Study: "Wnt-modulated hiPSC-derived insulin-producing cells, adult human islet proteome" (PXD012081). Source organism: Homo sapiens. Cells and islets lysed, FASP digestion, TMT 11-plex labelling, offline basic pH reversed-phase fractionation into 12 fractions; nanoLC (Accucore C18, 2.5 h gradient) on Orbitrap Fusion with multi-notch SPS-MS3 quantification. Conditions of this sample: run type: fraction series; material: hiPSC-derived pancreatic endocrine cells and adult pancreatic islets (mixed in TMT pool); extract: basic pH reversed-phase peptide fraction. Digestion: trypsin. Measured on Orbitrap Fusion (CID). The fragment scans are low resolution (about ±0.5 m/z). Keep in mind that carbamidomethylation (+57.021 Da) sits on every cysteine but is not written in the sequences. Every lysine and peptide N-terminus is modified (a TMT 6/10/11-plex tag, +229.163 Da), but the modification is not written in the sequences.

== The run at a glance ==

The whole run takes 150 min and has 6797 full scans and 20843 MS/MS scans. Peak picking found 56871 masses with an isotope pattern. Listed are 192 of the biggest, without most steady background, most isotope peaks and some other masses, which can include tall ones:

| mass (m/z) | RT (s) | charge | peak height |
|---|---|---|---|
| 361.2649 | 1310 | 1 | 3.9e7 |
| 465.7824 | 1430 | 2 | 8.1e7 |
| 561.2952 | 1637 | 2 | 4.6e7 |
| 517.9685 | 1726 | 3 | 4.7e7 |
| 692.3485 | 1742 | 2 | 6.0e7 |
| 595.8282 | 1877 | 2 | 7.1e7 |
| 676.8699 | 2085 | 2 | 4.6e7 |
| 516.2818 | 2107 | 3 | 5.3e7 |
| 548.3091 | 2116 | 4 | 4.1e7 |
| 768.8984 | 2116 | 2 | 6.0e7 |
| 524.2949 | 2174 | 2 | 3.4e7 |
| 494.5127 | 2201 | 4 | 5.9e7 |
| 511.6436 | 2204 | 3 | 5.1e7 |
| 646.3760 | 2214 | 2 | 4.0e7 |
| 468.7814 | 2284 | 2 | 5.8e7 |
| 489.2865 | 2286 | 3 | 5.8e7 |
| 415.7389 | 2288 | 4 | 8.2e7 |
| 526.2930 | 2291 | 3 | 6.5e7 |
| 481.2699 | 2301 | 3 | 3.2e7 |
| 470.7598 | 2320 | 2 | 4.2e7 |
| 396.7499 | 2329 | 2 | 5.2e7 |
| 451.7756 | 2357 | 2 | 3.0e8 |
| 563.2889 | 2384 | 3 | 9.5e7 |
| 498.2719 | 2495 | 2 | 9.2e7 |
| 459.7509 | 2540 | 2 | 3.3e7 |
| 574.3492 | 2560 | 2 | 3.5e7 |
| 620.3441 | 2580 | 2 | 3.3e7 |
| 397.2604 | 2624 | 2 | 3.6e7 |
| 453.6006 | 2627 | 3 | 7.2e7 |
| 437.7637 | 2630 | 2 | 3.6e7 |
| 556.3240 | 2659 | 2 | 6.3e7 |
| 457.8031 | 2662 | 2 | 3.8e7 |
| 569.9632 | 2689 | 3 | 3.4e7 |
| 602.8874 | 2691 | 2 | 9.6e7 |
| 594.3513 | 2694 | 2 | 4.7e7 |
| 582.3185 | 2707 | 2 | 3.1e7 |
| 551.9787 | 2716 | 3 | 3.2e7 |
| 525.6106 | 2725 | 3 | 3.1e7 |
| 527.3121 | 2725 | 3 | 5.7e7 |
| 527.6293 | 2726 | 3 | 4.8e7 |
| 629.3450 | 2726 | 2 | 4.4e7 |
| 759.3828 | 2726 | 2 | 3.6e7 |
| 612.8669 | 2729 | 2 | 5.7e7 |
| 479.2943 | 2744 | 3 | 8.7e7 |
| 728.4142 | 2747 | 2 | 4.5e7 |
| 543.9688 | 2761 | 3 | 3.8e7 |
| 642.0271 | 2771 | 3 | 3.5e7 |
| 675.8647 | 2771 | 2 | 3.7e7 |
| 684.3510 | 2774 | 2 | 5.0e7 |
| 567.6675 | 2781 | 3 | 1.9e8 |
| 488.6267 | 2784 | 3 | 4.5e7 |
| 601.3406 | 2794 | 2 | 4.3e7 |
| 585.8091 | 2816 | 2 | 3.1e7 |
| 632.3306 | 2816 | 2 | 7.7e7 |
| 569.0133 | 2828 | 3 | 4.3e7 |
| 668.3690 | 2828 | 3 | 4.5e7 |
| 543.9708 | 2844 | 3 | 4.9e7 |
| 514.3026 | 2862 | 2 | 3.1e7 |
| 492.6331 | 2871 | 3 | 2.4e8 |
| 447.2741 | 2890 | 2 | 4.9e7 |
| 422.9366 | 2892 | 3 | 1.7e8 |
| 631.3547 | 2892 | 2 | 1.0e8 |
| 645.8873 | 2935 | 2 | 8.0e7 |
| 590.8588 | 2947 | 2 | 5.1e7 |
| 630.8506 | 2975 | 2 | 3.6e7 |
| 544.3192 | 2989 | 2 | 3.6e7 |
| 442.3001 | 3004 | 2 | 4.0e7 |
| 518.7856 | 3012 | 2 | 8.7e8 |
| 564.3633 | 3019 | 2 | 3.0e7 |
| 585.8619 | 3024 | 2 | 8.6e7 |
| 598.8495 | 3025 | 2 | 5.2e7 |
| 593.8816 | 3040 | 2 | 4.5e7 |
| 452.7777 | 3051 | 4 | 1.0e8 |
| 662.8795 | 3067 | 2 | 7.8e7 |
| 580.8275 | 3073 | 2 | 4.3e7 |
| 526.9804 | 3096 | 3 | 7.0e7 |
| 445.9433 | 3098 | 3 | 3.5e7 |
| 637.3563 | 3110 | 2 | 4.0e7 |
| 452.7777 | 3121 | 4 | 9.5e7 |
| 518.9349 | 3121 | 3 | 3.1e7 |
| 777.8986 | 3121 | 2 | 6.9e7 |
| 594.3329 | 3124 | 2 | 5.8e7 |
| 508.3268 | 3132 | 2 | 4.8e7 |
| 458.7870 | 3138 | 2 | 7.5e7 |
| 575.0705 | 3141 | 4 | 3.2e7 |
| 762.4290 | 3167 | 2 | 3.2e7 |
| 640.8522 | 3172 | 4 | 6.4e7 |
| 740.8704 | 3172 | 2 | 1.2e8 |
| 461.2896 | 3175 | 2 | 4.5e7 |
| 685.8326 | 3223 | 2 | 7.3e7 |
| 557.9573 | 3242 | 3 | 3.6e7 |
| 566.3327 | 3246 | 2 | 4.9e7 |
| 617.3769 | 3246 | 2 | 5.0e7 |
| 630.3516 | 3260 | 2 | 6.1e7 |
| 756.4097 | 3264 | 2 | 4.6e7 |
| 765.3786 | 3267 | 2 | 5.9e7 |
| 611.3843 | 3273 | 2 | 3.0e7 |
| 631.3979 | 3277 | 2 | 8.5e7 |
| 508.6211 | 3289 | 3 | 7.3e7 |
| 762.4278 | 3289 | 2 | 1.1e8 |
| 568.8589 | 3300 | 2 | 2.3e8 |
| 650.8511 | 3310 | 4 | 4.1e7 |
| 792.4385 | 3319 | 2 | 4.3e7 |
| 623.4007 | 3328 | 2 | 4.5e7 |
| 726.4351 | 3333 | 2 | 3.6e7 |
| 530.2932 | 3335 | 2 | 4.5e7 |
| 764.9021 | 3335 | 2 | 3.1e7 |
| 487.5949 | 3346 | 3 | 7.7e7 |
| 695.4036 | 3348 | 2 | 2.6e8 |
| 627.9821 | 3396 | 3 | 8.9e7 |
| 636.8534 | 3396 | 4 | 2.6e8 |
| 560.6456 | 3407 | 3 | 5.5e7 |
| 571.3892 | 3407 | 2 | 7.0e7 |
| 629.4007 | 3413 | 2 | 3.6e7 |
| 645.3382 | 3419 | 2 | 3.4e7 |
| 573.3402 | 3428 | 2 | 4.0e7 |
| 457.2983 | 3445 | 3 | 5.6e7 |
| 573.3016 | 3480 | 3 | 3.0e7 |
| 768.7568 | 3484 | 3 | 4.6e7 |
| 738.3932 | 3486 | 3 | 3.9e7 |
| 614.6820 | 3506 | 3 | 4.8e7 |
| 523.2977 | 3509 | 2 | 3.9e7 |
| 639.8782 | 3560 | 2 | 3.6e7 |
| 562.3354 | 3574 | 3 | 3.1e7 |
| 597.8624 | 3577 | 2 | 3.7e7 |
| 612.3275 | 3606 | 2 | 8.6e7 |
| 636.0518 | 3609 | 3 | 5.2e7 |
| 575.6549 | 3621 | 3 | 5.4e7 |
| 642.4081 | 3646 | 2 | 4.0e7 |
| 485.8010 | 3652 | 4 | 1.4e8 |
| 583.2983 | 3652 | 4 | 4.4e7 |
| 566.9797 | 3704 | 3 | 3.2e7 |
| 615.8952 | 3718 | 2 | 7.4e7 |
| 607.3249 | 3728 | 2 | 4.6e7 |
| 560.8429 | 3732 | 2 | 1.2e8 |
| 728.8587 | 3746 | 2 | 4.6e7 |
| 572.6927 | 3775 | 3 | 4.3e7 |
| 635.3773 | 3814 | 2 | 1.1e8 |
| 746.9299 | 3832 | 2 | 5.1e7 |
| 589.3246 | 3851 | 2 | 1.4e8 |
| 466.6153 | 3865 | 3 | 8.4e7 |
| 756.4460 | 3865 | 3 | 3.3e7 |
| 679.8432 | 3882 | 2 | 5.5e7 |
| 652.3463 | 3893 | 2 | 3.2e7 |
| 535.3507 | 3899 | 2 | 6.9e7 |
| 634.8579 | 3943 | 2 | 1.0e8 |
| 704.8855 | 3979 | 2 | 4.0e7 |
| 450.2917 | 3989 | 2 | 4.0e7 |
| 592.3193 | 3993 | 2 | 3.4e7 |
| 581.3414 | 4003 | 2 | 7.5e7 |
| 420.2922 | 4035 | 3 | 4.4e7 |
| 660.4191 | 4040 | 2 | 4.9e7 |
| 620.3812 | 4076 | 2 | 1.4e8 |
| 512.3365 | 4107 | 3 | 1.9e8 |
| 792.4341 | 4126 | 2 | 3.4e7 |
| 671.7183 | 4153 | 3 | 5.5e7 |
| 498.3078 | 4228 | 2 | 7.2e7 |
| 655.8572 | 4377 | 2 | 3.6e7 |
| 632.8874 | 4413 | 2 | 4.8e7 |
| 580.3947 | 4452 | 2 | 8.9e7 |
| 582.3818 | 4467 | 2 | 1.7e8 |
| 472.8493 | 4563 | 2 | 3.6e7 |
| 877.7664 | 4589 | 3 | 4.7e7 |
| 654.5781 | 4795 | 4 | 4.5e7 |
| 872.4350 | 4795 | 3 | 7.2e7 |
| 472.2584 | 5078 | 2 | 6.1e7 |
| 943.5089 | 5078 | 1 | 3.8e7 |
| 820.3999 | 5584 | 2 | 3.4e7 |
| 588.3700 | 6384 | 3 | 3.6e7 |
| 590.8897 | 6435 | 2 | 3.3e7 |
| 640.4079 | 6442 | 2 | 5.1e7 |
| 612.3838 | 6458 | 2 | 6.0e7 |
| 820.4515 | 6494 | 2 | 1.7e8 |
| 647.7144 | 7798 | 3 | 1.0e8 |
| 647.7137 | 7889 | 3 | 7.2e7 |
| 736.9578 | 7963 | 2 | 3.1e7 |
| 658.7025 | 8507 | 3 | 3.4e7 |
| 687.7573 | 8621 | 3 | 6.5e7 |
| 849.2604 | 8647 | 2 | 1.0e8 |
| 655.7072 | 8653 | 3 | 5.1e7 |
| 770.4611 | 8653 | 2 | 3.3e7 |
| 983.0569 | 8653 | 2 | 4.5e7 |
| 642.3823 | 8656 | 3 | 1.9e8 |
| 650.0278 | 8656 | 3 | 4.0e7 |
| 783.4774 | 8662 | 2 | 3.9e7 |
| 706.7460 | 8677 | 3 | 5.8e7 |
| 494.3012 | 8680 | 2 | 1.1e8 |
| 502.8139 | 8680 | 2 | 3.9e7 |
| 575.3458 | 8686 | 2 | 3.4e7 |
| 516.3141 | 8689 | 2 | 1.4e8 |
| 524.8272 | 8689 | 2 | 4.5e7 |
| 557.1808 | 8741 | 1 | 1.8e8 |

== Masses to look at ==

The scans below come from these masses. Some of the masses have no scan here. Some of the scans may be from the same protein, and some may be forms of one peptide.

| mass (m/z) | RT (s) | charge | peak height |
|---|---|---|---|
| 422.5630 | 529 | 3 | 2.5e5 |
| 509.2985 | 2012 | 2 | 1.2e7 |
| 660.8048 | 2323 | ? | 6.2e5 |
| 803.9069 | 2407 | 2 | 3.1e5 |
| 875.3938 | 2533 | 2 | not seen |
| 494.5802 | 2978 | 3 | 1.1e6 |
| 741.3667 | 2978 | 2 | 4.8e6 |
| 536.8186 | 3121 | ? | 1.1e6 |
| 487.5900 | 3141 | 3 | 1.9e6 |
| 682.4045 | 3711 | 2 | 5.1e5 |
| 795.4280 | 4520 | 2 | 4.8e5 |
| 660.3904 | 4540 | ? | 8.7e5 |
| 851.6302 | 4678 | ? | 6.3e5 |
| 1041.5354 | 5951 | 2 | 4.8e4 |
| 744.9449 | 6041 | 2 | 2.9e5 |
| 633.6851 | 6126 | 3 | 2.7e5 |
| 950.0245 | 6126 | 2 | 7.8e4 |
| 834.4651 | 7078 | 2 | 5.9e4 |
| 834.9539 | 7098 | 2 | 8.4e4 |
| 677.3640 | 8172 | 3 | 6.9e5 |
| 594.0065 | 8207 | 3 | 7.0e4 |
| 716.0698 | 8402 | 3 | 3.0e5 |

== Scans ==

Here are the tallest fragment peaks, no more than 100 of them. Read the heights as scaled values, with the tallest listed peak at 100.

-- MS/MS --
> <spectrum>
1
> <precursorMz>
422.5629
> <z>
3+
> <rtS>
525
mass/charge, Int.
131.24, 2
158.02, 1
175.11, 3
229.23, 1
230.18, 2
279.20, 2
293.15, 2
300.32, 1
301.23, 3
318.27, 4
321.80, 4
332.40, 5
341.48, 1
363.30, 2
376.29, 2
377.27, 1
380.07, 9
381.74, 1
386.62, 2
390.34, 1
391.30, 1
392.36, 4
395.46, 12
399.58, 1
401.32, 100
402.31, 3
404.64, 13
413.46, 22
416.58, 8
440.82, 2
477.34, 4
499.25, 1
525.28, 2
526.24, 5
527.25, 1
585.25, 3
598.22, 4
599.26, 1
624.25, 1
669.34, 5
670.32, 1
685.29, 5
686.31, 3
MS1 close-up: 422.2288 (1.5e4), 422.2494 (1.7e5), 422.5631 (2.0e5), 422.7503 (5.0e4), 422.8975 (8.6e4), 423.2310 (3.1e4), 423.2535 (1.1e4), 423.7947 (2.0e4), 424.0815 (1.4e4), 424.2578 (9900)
Peak assignments:
b3++	293.15
b1	301.23
b4++	321.80
b5++	395.46
p-H2O+++	416.58
y2	477.34
b3	585.25
Best hit: AM[Oxidation]HGM[Oxidation]TK (95%)
Protein: Probable bifunctional dTTP/UTP pyrophosphatase/methyltransferase protein (ASMTL, O95671)

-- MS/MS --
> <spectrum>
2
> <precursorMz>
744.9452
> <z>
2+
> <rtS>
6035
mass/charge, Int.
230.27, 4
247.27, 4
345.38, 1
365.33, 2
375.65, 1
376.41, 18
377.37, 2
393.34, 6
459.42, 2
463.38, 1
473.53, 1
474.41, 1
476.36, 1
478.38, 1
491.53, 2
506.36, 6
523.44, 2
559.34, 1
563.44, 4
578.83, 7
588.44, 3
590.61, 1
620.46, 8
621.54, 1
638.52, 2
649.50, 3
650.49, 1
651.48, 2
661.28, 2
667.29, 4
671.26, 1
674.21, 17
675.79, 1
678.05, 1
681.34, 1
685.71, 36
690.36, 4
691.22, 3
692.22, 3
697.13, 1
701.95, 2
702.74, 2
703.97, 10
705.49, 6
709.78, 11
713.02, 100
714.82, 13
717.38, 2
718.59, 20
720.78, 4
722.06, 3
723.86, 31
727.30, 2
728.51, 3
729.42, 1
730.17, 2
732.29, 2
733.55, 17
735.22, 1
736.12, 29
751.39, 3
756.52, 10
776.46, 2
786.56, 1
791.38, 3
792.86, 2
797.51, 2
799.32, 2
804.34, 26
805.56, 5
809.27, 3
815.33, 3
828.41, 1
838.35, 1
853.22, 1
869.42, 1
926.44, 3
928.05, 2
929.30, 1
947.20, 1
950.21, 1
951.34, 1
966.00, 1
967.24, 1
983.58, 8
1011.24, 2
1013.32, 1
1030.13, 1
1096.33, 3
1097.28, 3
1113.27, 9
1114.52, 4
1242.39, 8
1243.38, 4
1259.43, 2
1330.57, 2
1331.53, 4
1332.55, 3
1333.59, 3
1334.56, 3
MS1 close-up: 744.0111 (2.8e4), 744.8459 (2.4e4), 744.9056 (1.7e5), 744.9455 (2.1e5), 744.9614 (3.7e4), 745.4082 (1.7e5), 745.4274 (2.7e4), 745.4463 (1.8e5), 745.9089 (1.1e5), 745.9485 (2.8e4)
Peak assignments:
a1	365.33
y1	376.41
y1 13C	377.37
b1	393.34
b2	506.36
b3	563.44
y3	588.44
b4	620.46
b4 13C	621.54
y4	685.71
a5	705.49
b5	733.55
p-H2O++	736.12
y5	756.52
y8	983.58
Best hit: YLGGIAPPDK (99%)
Protein: N-acetylated-alpha-linked acidic dipeptidase 2 (NAALAD2, Q9Y3Q0)

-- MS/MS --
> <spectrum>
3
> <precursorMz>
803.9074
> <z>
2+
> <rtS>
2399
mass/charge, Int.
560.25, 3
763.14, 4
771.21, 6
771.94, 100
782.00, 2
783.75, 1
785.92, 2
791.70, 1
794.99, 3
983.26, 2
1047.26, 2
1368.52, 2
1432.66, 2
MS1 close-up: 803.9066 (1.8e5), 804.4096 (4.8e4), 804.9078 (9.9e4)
Peak assignments:
y5	560.25
p-H2O++	794.99
b12	1432.66
Best hit: M[Oxidation]GGNTVIEGVNDR (60%)
Protein: Unconventional myosin-Vc (MYO5C, Q9NQX4), if the peptide is right

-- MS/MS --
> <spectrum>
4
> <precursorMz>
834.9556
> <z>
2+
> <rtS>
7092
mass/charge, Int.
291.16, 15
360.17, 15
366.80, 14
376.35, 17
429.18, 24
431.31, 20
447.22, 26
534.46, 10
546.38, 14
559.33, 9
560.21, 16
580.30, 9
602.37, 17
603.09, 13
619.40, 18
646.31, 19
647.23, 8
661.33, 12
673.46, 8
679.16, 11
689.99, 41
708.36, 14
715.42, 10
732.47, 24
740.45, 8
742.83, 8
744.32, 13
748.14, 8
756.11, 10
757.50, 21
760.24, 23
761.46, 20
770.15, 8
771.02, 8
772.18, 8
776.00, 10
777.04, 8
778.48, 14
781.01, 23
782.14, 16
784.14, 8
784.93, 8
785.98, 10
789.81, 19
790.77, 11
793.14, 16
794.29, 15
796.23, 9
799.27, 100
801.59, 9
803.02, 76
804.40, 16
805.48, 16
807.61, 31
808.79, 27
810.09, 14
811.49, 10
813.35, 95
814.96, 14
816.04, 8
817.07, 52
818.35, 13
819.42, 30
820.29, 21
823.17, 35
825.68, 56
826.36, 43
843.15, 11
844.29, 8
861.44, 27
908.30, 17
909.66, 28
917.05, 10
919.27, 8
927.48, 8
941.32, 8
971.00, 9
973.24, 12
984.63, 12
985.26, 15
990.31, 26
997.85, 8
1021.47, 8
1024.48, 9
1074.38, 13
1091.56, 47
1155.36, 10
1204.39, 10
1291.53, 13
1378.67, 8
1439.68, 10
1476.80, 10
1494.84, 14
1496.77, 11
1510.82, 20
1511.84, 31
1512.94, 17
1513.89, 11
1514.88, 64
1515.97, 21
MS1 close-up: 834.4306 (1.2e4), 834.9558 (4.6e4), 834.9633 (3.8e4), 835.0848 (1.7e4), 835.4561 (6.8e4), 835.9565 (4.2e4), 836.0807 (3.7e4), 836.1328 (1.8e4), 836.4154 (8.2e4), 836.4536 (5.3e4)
Peak assignments:
y1	376.35
y3	580.30
b4	646.31
b4 13C	647.23
y4	708.36
b5-NH3	744.32
y5	807.61
p-H2O++	825.68
Best hit: N[Deamidated]GIMDTVQFGK (45%)
Protein: MICOS complex subunit MIC27 (APOOL, Q6UXV4), if the peptide is right

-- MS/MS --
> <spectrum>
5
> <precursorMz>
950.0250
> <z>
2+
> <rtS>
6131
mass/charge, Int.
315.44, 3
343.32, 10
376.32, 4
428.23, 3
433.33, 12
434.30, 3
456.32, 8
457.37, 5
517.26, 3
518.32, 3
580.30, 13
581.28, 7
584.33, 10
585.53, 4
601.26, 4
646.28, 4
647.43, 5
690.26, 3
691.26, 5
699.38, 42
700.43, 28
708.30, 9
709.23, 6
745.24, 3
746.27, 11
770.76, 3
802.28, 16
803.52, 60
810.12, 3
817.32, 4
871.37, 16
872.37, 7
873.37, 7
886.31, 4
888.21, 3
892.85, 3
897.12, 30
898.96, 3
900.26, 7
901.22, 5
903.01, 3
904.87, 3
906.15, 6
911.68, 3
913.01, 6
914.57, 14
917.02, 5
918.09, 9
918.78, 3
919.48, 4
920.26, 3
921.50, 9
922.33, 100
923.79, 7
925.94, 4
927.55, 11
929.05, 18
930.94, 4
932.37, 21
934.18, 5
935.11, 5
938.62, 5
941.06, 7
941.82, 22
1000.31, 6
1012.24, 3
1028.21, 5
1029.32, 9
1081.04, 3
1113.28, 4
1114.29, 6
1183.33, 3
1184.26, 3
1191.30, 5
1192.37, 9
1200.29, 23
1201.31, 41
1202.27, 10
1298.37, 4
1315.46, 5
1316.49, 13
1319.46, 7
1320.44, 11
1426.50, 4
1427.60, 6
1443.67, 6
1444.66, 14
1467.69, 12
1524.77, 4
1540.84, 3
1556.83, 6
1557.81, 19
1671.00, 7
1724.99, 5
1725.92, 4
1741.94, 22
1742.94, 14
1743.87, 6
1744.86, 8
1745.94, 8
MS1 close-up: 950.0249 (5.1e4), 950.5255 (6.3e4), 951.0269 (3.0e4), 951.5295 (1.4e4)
Peak assignments:
b1	343.32
y1	376.32
a2	428.23
y2	433.33
y2 13C	434.30
b2	456.32
y3	580.30
b3	584.33
y4-NH3	691.26
b4	699.38
y4	708.30
y5	871.37
y5 13C	872.37
p-H2O++	941.06
p-NH3++	941.82
y8	1200.29
y9	1315.46
y10	1443.67
y11	1556.83
Best hit: LIQDSNQYQFGK (99%)
Protein: Unconventional myosin-Vc (MYO5C, Q9NQX4)

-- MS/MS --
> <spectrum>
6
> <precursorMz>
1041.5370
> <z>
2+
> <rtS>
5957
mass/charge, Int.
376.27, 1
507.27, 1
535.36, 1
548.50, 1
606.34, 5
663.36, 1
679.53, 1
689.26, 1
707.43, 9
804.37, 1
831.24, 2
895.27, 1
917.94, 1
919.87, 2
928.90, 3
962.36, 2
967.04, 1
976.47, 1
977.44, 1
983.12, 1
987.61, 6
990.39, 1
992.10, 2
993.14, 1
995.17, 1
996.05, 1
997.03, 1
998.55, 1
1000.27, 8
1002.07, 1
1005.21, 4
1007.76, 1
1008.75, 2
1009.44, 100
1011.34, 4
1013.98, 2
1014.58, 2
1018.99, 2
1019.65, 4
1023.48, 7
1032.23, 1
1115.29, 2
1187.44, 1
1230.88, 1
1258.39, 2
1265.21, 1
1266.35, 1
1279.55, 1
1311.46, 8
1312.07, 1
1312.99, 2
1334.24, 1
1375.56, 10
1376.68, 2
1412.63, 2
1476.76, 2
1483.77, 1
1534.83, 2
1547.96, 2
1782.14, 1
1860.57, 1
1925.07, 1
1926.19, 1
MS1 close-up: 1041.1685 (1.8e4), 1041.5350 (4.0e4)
Peak assignments:
b4	606.34
b5	707.43
y10	1375.56
y10 13C	1376.68
Best hit: ASFATPYGYAM[Oxidation]ETAK (90%)
Protein: Probable bifunctional dTTP/UTP pyrophosphatase/methyltransferase protein (ASMTL, O95671)

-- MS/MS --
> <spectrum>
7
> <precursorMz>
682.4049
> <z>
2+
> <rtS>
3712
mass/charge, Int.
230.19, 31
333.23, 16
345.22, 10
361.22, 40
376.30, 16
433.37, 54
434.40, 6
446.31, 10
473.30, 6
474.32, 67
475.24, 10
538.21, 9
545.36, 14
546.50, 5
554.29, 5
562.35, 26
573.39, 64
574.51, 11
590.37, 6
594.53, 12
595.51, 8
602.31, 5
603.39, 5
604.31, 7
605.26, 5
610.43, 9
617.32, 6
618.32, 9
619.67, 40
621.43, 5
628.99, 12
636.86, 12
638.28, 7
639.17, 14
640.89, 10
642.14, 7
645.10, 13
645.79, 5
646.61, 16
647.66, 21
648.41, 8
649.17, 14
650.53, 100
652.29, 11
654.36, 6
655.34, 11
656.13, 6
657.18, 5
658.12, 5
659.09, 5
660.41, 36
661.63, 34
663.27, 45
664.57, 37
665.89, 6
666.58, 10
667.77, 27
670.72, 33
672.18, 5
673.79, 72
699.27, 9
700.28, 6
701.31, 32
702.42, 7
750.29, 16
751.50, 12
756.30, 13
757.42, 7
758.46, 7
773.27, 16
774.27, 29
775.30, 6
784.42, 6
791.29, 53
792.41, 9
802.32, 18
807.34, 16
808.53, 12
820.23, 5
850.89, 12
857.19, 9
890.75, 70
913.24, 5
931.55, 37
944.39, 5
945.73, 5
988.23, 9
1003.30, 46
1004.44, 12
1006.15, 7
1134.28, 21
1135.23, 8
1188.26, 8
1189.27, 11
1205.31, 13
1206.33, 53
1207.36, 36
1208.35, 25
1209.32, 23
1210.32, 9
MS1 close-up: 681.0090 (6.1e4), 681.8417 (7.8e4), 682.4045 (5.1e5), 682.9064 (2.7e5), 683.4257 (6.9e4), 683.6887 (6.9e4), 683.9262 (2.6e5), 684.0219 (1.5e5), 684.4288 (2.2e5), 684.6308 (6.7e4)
Peak assignments:
a1	333.23
b1	361.22
y1	376.30
y2	433.37
y2 13C	434.40
a2	446.31
b2	474.32
b2 13C	475.24
a3 or y3-NH3	545.36
y3	562.35
b3	573.39
b3 13C	574.51
y4	663.27
p-H2O++	673.79
b4	701.31
b4 13C	702.42
b5-H2O	784.42
y5	791.29
y5 13C	792.41
b5	802.32
y6	890.75
b6	931.55
y7	1003.30
y7 13C	1004.44
Best hit: MLVQTEGK (99%)
Protein: Probable bifunctional dTTP/UTP pyrophosphatase/methyltransferase protein (ASMTL, O95671)

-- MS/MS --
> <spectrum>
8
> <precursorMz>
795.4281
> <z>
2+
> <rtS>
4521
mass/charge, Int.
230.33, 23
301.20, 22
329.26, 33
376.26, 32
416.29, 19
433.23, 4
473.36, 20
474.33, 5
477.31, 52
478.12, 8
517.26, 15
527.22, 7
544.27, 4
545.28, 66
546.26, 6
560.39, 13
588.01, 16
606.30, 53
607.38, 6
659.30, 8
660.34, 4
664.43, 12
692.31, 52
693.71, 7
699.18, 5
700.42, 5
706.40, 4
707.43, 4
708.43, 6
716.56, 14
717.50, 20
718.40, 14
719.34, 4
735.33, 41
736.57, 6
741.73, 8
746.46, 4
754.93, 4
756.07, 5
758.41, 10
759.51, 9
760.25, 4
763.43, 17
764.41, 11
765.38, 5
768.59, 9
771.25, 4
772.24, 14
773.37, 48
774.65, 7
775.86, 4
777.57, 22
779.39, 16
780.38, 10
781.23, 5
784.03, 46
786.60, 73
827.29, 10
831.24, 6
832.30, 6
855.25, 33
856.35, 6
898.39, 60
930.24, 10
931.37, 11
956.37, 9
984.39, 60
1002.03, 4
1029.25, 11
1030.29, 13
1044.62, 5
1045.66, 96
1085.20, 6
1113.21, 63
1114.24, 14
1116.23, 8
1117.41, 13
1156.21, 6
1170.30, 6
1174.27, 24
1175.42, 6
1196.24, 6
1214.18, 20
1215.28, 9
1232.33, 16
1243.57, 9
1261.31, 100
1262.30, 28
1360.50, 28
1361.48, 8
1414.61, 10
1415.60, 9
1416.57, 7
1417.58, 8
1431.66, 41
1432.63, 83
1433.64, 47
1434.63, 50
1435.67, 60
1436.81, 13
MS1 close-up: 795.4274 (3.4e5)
Peak assignments:
a1	301.20
b1	329.26
y1	376.26
b2	416.29
y2	477.31
y2 13C	478.12
a3	517.26
b3-H2O	527.22
b3	545.28
b3 13C	546.26
y7++	588.01
y3	606.30
y3 13C	607.38
b4	692.31
y4	735.33
p-H2O++	786.60
b5	855.25
b5 13C	856.35
y5	898.39
b6	984.39
y6	1045.66
y7	1174.27
y7 13C	1175.42
y8-H2O	1243.57
y8	1261.31
y8 13C	1262.30
Best hit: VSEFYEETK (99%)
Protein: Probable bifunctional dTTP/UTP pyrophosphatase/methyltransferase protein (ASMTL, O95671)

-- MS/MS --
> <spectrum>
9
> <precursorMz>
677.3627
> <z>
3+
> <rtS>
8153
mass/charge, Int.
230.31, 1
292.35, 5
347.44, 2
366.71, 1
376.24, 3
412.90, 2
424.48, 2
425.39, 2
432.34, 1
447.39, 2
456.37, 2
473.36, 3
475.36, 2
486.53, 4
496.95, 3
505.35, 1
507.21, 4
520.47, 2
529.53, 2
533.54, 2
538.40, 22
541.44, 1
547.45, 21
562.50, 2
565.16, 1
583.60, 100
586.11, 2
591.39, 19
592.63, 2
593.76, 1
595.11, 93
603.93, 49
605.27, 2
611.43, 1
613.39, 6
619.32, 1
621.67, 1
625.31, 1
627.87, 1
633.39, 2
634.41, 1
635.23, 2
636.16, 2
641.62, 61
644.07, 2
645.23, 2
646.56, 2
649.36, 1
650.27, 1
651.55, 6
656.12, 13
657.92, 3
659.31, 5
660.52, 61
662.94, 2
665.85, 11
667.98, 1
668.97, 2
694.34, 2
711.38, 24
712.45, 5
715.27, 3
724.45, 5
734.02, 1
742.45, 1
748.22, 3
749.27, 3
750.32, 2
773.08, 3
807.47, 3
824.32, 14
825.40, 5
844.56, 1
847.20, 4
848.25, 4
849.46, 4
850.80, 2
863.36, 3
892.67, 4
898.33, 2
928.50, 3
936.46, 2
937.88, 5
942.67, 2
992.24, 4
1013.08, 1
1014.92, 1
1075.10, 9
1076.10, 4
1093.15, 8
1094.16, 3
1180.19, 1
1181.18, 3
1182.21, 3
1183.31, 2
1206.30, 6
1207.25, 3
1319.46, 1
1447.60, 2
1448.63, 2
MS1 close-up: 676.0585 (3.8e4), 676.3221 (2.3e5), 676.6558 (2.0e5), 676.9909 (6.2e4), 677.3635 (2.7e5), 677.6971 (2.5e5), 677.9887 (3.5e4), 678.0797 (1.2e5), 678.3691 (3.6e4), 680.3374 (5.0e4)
Peak assignments:
b7-H2O++	538.40
b7++	547.45
a3	591.39
b8-H2O++	595.11
b8++	603.93
b9++	660.52
y6	711.38
y6 13C	712.45
b10++	724.45
y7	824.32
y7 13C	825.40
b5	863.36
b14++	928.50
b6	992.24
b8	1206.30
b8 13C	1207.25
b10	1447.60
b10 13C	1448.63
Best hit: QFNDEETLLQPPLTR (99%)
Protein: Syntaxin-17 (STX17, P56962)

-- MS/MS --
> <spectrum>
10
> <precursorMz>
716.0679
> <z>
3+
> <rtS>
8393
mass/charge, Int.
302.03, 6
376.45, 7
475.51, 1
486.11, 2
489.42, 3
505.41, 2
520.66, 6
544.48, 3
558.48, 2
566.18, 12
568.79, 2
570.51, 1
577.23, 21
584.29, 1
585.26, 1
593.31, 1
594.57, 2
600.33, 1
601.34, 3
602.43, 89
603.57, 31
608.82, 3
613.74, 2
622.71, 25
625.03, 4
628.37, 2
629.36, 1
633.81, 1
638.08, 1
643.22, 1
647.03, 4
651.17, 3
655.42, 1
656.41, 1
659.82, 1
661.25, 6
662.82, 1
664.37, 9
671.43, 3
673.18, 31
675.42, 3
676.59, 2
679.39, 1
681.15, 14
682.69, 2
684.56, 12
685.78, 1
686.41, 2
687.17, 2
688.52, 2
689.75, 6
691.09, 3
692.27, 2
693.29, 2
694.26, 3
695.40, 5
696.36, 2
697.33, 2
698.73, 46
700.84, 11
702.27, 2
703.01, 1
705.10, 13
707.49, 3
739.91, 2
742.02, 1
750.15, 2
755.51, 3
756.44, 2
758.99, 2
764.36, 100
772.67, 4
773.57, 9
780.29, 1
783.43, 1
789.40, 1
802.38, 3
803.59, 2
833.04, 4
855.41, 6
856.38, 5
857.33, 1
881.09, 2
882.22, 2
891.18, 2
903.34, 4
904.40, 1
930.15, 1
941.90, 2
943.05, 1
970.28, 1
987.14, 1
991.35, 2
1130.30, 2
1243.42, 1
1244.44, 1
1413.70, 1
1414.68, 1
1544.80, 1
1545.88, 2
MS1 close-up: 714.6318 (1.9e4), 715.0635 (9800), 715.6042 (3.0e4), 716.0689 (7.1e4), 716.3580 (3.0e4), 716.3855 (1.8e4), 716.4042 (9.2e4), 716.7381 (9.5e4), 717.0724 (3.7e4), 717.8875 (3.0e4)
Peak assignments:
y3++	302.03
y1	376.45
b7++	486.11
y2	505.41
b3	558.48
b8++	566.18
y3	602.43
y3 13C	603.57
b9++	622.71
b4	671.43
b10++	673.18
y10-H2O++	700.84
b11-H2O++	707.49
b12-H2O++	764.36
y5	802.38
Best hit: TLNLGQNCITSLPEK (99%)
Protein: Volume-regulated anion channel subunit LRRC8D (LRRC8D, Q7L1W4)

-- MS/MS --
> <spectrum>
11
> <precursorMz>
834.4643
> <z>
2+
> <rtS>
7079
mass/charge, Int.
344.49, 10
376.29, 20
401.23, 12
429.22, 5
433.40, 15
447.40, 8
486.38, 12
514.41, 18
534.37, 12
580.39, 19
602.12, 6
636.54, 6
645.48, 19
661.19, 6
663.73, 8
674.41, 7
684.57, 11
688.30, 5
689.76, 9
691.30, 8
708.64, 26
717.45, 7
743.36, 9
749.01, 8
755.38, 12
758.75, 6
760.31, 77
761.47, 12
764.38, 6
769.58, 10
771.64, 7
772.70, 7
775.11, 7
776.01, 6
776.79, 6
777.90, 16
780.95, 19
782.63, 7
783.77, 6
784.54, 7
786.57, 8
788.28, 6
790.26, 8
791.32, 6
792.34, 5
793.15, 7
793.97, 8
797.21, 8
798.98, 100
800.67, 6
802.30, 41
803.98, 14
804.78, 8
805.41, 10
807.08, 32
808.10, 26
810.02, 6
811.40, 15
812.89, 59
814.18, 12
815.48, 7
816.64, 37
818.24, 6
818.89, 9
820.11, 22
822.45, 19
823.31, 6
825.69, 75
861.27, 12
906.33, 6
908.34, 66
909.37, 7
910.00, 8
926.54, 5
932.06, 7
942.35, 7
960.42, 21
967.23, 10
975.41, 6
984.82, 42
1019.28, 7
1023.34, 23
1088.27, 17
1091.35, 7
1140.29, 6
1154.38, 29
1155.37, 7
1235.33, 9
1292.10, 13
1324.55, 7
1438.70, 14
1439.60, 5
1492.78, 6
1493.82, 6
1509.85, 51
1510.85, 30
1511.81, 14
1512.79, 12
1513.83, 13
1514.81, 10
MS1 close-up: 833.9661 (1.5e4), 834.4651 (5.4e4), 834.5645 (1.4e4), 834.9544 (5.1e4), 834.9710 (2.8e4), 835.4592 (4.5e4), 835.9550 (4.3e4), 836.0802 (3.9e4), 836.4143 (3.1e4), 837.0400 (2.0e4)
Peak assignments:
y1	376.29
b2	401.23
y2	433.40
a3	486.38
b3	514.41
y3	580.39
b4	645.48
y4-NH3	691.30
b5-NH3	743.36
b5	760.31
b5 13C	761.47
y5	807.08
p-H2O++	825.69
b6	861.27
y6	908.34
y6 13C	909.37
b7-H2O	942.35
b7	960.42
y7	1023.34
y8	1154.38
y8 13C	1155.37
y10	1324.55
Best hit: NGIMDTVQFGK (99%)
Protein: MICOS complex subunit MIC27 (APOOL, Q6UXV4)

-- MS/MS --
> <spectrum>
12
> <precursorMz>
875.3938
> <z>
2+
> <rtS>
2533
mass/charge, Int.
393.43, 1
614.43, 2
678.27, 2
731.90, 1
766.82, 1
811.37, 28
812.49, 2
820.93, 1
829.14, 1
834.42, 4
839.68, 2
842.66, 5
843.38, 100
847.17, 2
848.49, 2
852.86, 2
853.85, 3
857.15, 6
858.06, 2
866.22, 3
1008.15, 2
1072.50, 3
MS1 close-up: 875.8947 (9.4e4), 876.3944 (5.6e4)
Peak assignments:
y5	678.27
a5	842.66
b7	1072.50
Best hit: YIM[Oxidation]CGSDEM[Oxidation]NIR (60%)
Protein: DDB1- and CUL4-associated factor 13 (DCAF13, Q9NV06), if the peptide is right

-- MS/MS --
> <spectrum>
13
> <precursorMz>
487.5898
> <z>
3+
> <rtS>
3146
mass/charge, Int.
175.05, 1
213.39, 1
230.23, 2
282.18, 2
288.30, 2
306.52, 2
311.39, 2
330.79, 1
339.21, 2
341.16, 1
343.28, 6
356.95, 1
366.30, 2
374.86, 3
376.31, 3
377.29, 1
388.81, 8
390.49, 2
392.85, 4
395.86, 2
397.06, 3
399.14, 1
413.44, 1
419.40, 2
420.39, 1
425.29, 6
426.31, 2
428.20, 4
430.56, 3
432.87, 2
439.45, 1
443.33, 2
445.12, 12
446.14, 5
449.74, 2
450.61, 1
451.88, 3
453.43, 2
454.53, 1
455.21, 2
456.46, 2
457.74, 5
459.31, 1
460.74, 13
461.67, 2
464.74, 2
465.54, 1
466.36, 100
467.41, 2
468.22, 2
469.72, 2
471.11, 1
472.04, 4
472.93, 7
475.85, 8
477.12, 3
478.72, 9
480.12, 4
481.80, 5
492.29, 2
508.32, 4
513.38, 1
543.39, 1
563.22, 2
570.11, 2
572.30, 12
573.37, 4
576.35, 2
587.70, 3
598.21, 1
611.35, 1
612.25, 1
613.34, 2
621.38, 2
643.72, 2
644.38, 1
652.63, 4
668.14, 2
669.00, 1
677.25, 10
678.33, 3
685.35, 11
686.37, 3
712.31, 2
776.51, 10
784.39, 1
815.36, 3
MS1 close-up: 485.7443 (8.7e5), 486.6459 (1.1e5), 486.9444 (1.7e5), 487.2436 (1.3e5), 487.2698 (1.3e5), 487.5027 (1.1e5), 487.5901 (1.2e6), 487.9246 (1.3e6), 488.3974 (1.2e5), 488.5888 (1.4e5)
Peak assignments:
y2	288.30
y5++	343.28
b5++	388.81
y6++	392.85
y3	425.29
y3 13C	426.31
b6++	445.12
b2	492.29
b3	563.22
y4	572.30
y4 13C	573.37
b4	677.25
b4 13C	678.33
y5	685.35
y5 13C	686.37
b5	776.51
Best hit: M[Oxidation]DANVLM[Oxidation]HLR (99%)
Protein: tRNA (guanine(27)-N(2))-dimethyltransferase (TRMT1L, Q7Z2T5)

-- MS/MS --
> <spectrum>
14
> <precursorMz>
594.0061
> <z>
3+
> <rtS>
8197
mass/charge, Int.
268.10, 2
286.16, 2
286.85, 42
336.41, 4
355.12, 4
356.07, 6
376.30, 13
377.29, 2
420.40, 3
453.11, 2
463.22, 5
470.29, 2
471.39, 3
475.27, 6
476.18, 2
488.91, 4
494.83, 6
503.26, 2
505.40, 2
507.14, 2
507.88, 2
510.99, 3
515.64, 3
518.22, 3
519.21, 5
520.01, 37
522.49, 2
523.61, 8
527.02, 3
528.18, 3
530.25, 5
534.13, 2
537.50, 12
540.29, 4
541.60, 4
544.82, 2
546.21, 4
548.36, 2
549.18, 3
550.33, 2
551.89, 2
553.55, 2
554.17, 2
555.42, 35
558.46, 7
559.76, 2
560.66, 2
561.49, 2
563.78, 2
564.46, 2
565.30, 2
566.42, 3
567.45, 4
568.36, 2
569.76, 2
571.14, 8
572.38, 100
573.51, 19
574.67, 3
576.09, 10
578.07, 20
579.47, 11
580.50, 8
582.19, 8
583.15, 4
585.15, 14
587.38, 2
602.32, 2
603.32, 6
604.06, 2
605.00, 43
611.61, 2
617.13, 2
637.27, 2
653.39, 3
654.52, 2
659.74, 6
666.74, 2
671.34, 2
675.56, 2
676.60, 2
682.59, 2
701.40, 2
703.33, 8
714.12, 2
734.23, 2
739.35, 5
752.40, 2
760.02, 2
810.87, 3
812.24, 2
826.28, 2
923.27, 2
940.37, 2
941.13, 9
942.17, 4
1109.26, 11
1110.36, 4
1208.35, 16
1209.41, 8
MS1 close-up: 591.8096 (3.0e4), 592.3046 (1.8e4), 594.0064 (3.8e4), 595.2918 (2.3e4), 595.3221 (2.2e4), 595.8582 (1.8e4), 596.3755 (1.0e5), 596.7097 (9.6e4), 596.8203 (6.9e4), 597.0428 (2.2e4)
Peak assignments:
y3++	286.85
y1	376.30
y1 13C	377.29
y2	475.27
y2 13C	476.18
b7++	520.01
b8++	555.42
y3	572.38
y3 13C	573.51
b9++	605.00
b6	941.13
b6 13C	942.17
b8	1109.26
b8 13C	1110.36
b9	1208.35
b9 13C	1209.41
Best hit: QSFFSDPAVPVK (99%)
Protein: Gamma-aminobutyric acid type B receptor subunit 1 (GABBR1, Q9UBS5)

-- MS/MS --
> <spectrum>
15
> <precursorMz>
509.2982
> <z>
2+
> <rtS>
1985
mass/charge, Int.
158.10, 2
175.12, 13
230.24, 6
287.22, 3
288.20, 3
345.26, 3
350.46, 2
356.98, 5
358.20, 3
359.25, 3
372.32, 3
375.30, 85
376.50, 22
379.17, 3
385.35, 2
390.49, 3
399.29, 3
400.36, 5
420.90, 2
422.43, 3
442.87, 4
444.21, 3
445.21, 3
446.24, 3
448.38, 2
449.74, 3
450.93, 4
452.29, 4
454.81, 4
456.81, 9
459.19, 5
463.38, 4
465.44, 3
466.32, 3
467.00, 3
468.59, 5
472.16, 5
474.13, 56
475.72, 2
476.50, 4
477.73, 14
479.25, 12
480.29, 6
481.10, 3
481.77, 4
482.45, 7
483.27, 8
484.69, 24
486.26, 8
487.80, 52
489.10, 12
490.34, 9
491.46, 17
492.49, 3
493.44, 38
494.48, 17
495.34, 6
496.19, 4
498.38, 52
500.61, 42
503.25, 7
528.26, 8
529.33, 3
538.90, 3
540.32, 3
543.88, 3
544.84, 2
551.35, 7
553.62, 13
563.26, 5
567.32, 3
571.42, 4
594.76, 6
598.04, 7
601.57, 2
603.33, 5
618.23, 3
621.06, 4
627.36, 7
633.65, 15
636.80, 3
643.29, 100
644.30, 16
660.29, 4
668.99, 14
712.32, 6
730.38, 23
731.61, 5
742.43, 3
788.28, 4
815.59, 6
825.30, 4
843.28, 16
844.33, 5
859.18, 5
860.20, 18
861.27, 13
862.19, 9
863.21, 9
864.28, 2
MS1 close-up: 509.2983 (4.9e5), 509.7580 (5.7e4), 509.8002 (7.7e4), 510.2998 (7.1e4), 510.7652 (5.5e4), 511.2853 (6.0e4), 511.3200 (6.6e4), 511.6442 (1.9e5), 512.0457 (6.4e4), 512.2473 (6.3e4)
Peak assignments:
y1	175.12
b1	287.22
a2	372.32
y3	375.30
y3 13C	376.50
b2	400.36
p-H2O++	500.61
b3	528.26
b3 13C	529.33
y5	618.23
b4	643.29
b4 13C	644.30
b5-H2O	712.32
b5	730.38
b6	843.28
b6 13C	844.33
Best hit: GLQDSIR (80%)

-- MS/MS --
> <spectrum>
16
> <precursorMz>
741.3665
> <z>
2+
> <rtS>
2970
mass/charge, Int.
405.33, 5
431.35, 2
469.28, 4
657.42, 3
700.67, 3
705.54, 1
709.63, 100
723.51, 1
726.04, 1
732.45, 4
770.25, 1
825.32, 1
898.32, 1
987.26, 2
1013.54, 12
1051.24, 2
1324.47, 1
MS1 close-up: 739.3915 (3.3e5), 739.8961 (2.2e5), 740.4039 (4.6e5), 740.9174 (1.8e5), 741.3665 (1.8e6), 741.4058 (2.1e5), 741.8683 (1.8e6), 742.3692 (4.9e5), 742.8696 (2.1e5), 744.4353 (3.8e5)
Peak assignments:
b2	431.35
y3	469.28
b4	657.42
p-H2O++	732.45
b7	1013.54
Best hit: SNPEIQDFM[Oxidation]R (99%)
Protein: Beta-hexosaminidase subunit alpha (HEXA, P06865)

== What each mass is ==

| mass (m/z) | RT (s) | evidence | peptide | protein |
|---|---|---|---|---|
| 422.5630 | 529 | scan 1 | AM[Oxidation]HGM[Oxidation]TK | ASMTL |
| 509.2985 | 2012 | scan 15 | GLQDSIR (uncertain) | - |
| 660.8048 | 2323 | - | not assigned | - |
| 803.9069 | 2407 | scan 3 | M[Oxidation]GGNTVIEGVNDR (uncertain) | MYO5C, if the peptide is right |
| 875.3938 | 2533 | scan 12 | YIM[Oxidation]CGSDEM[Oxidation]NIR (uncertain) | DCAF13, if the peptide is right |
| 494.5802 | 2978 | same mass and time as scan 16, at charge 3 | SNPEIQDFM[Oxidation]R | HEXA |
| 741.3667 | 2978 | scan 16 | SNPEIQDFM[Oxidation]R | HEXA |
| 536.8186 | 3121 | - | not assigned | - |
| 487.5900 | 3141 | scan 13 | M[Oxidation]DANVLM[Oxidation]HLR | TRMT1L |
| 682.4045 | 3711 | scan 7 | MLVQTEGK | ASMTL |
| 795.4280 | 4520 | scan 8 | VSEFYEETK | ASMTL |
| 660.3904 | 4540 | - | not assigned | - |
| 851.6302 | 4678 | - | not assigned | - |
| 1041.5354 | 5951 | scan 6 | ASFATPYGYAM[Oxidation]ETAK | ASMTL |
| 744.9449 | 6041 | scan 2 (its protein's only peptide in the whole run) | YLGGIAPPDK | NAALAD2 (rests on one peptide) |
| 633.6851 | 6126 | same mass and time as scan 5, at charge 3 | LIQDSNQYQFGK | MYO5C |
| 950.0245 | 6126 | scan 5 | LIQDSNQYQFGK | MYO5C |
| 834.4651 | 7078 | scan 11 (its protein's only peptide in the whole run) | NGIMDTVQFGK | APOOL (rests on one peptide) |
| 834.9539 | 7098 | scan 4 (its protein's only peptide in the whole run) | N[Deamidated]GIMDTVQFGK (only a guess) | APOOL, if the peptide is right (rests on one peptide) |
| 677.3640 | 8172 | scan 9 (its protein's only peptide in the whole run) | QFNDEETLLQPPLTR | STX17 (rests on one peptide) |
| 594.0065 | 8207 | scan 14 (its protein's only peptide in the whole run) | QSFFSDPAVPVK | GABBR1 (rests on one peptide) |
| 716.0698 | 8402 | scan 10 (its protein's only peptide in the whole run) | TLNLGQNCITSLPEK | LRRC8D (rests on one peptide) |

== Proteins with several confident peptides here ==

- Scans 1, 6, 7 and 8: 4 peptides of Probable bifunctional dTTP/UTP pyrophosphatase/methyltransferase protein (ASMTL, O95671). These scans cover residues 49-63, 141-149, 431-437 and 576-583 of its 621 residues.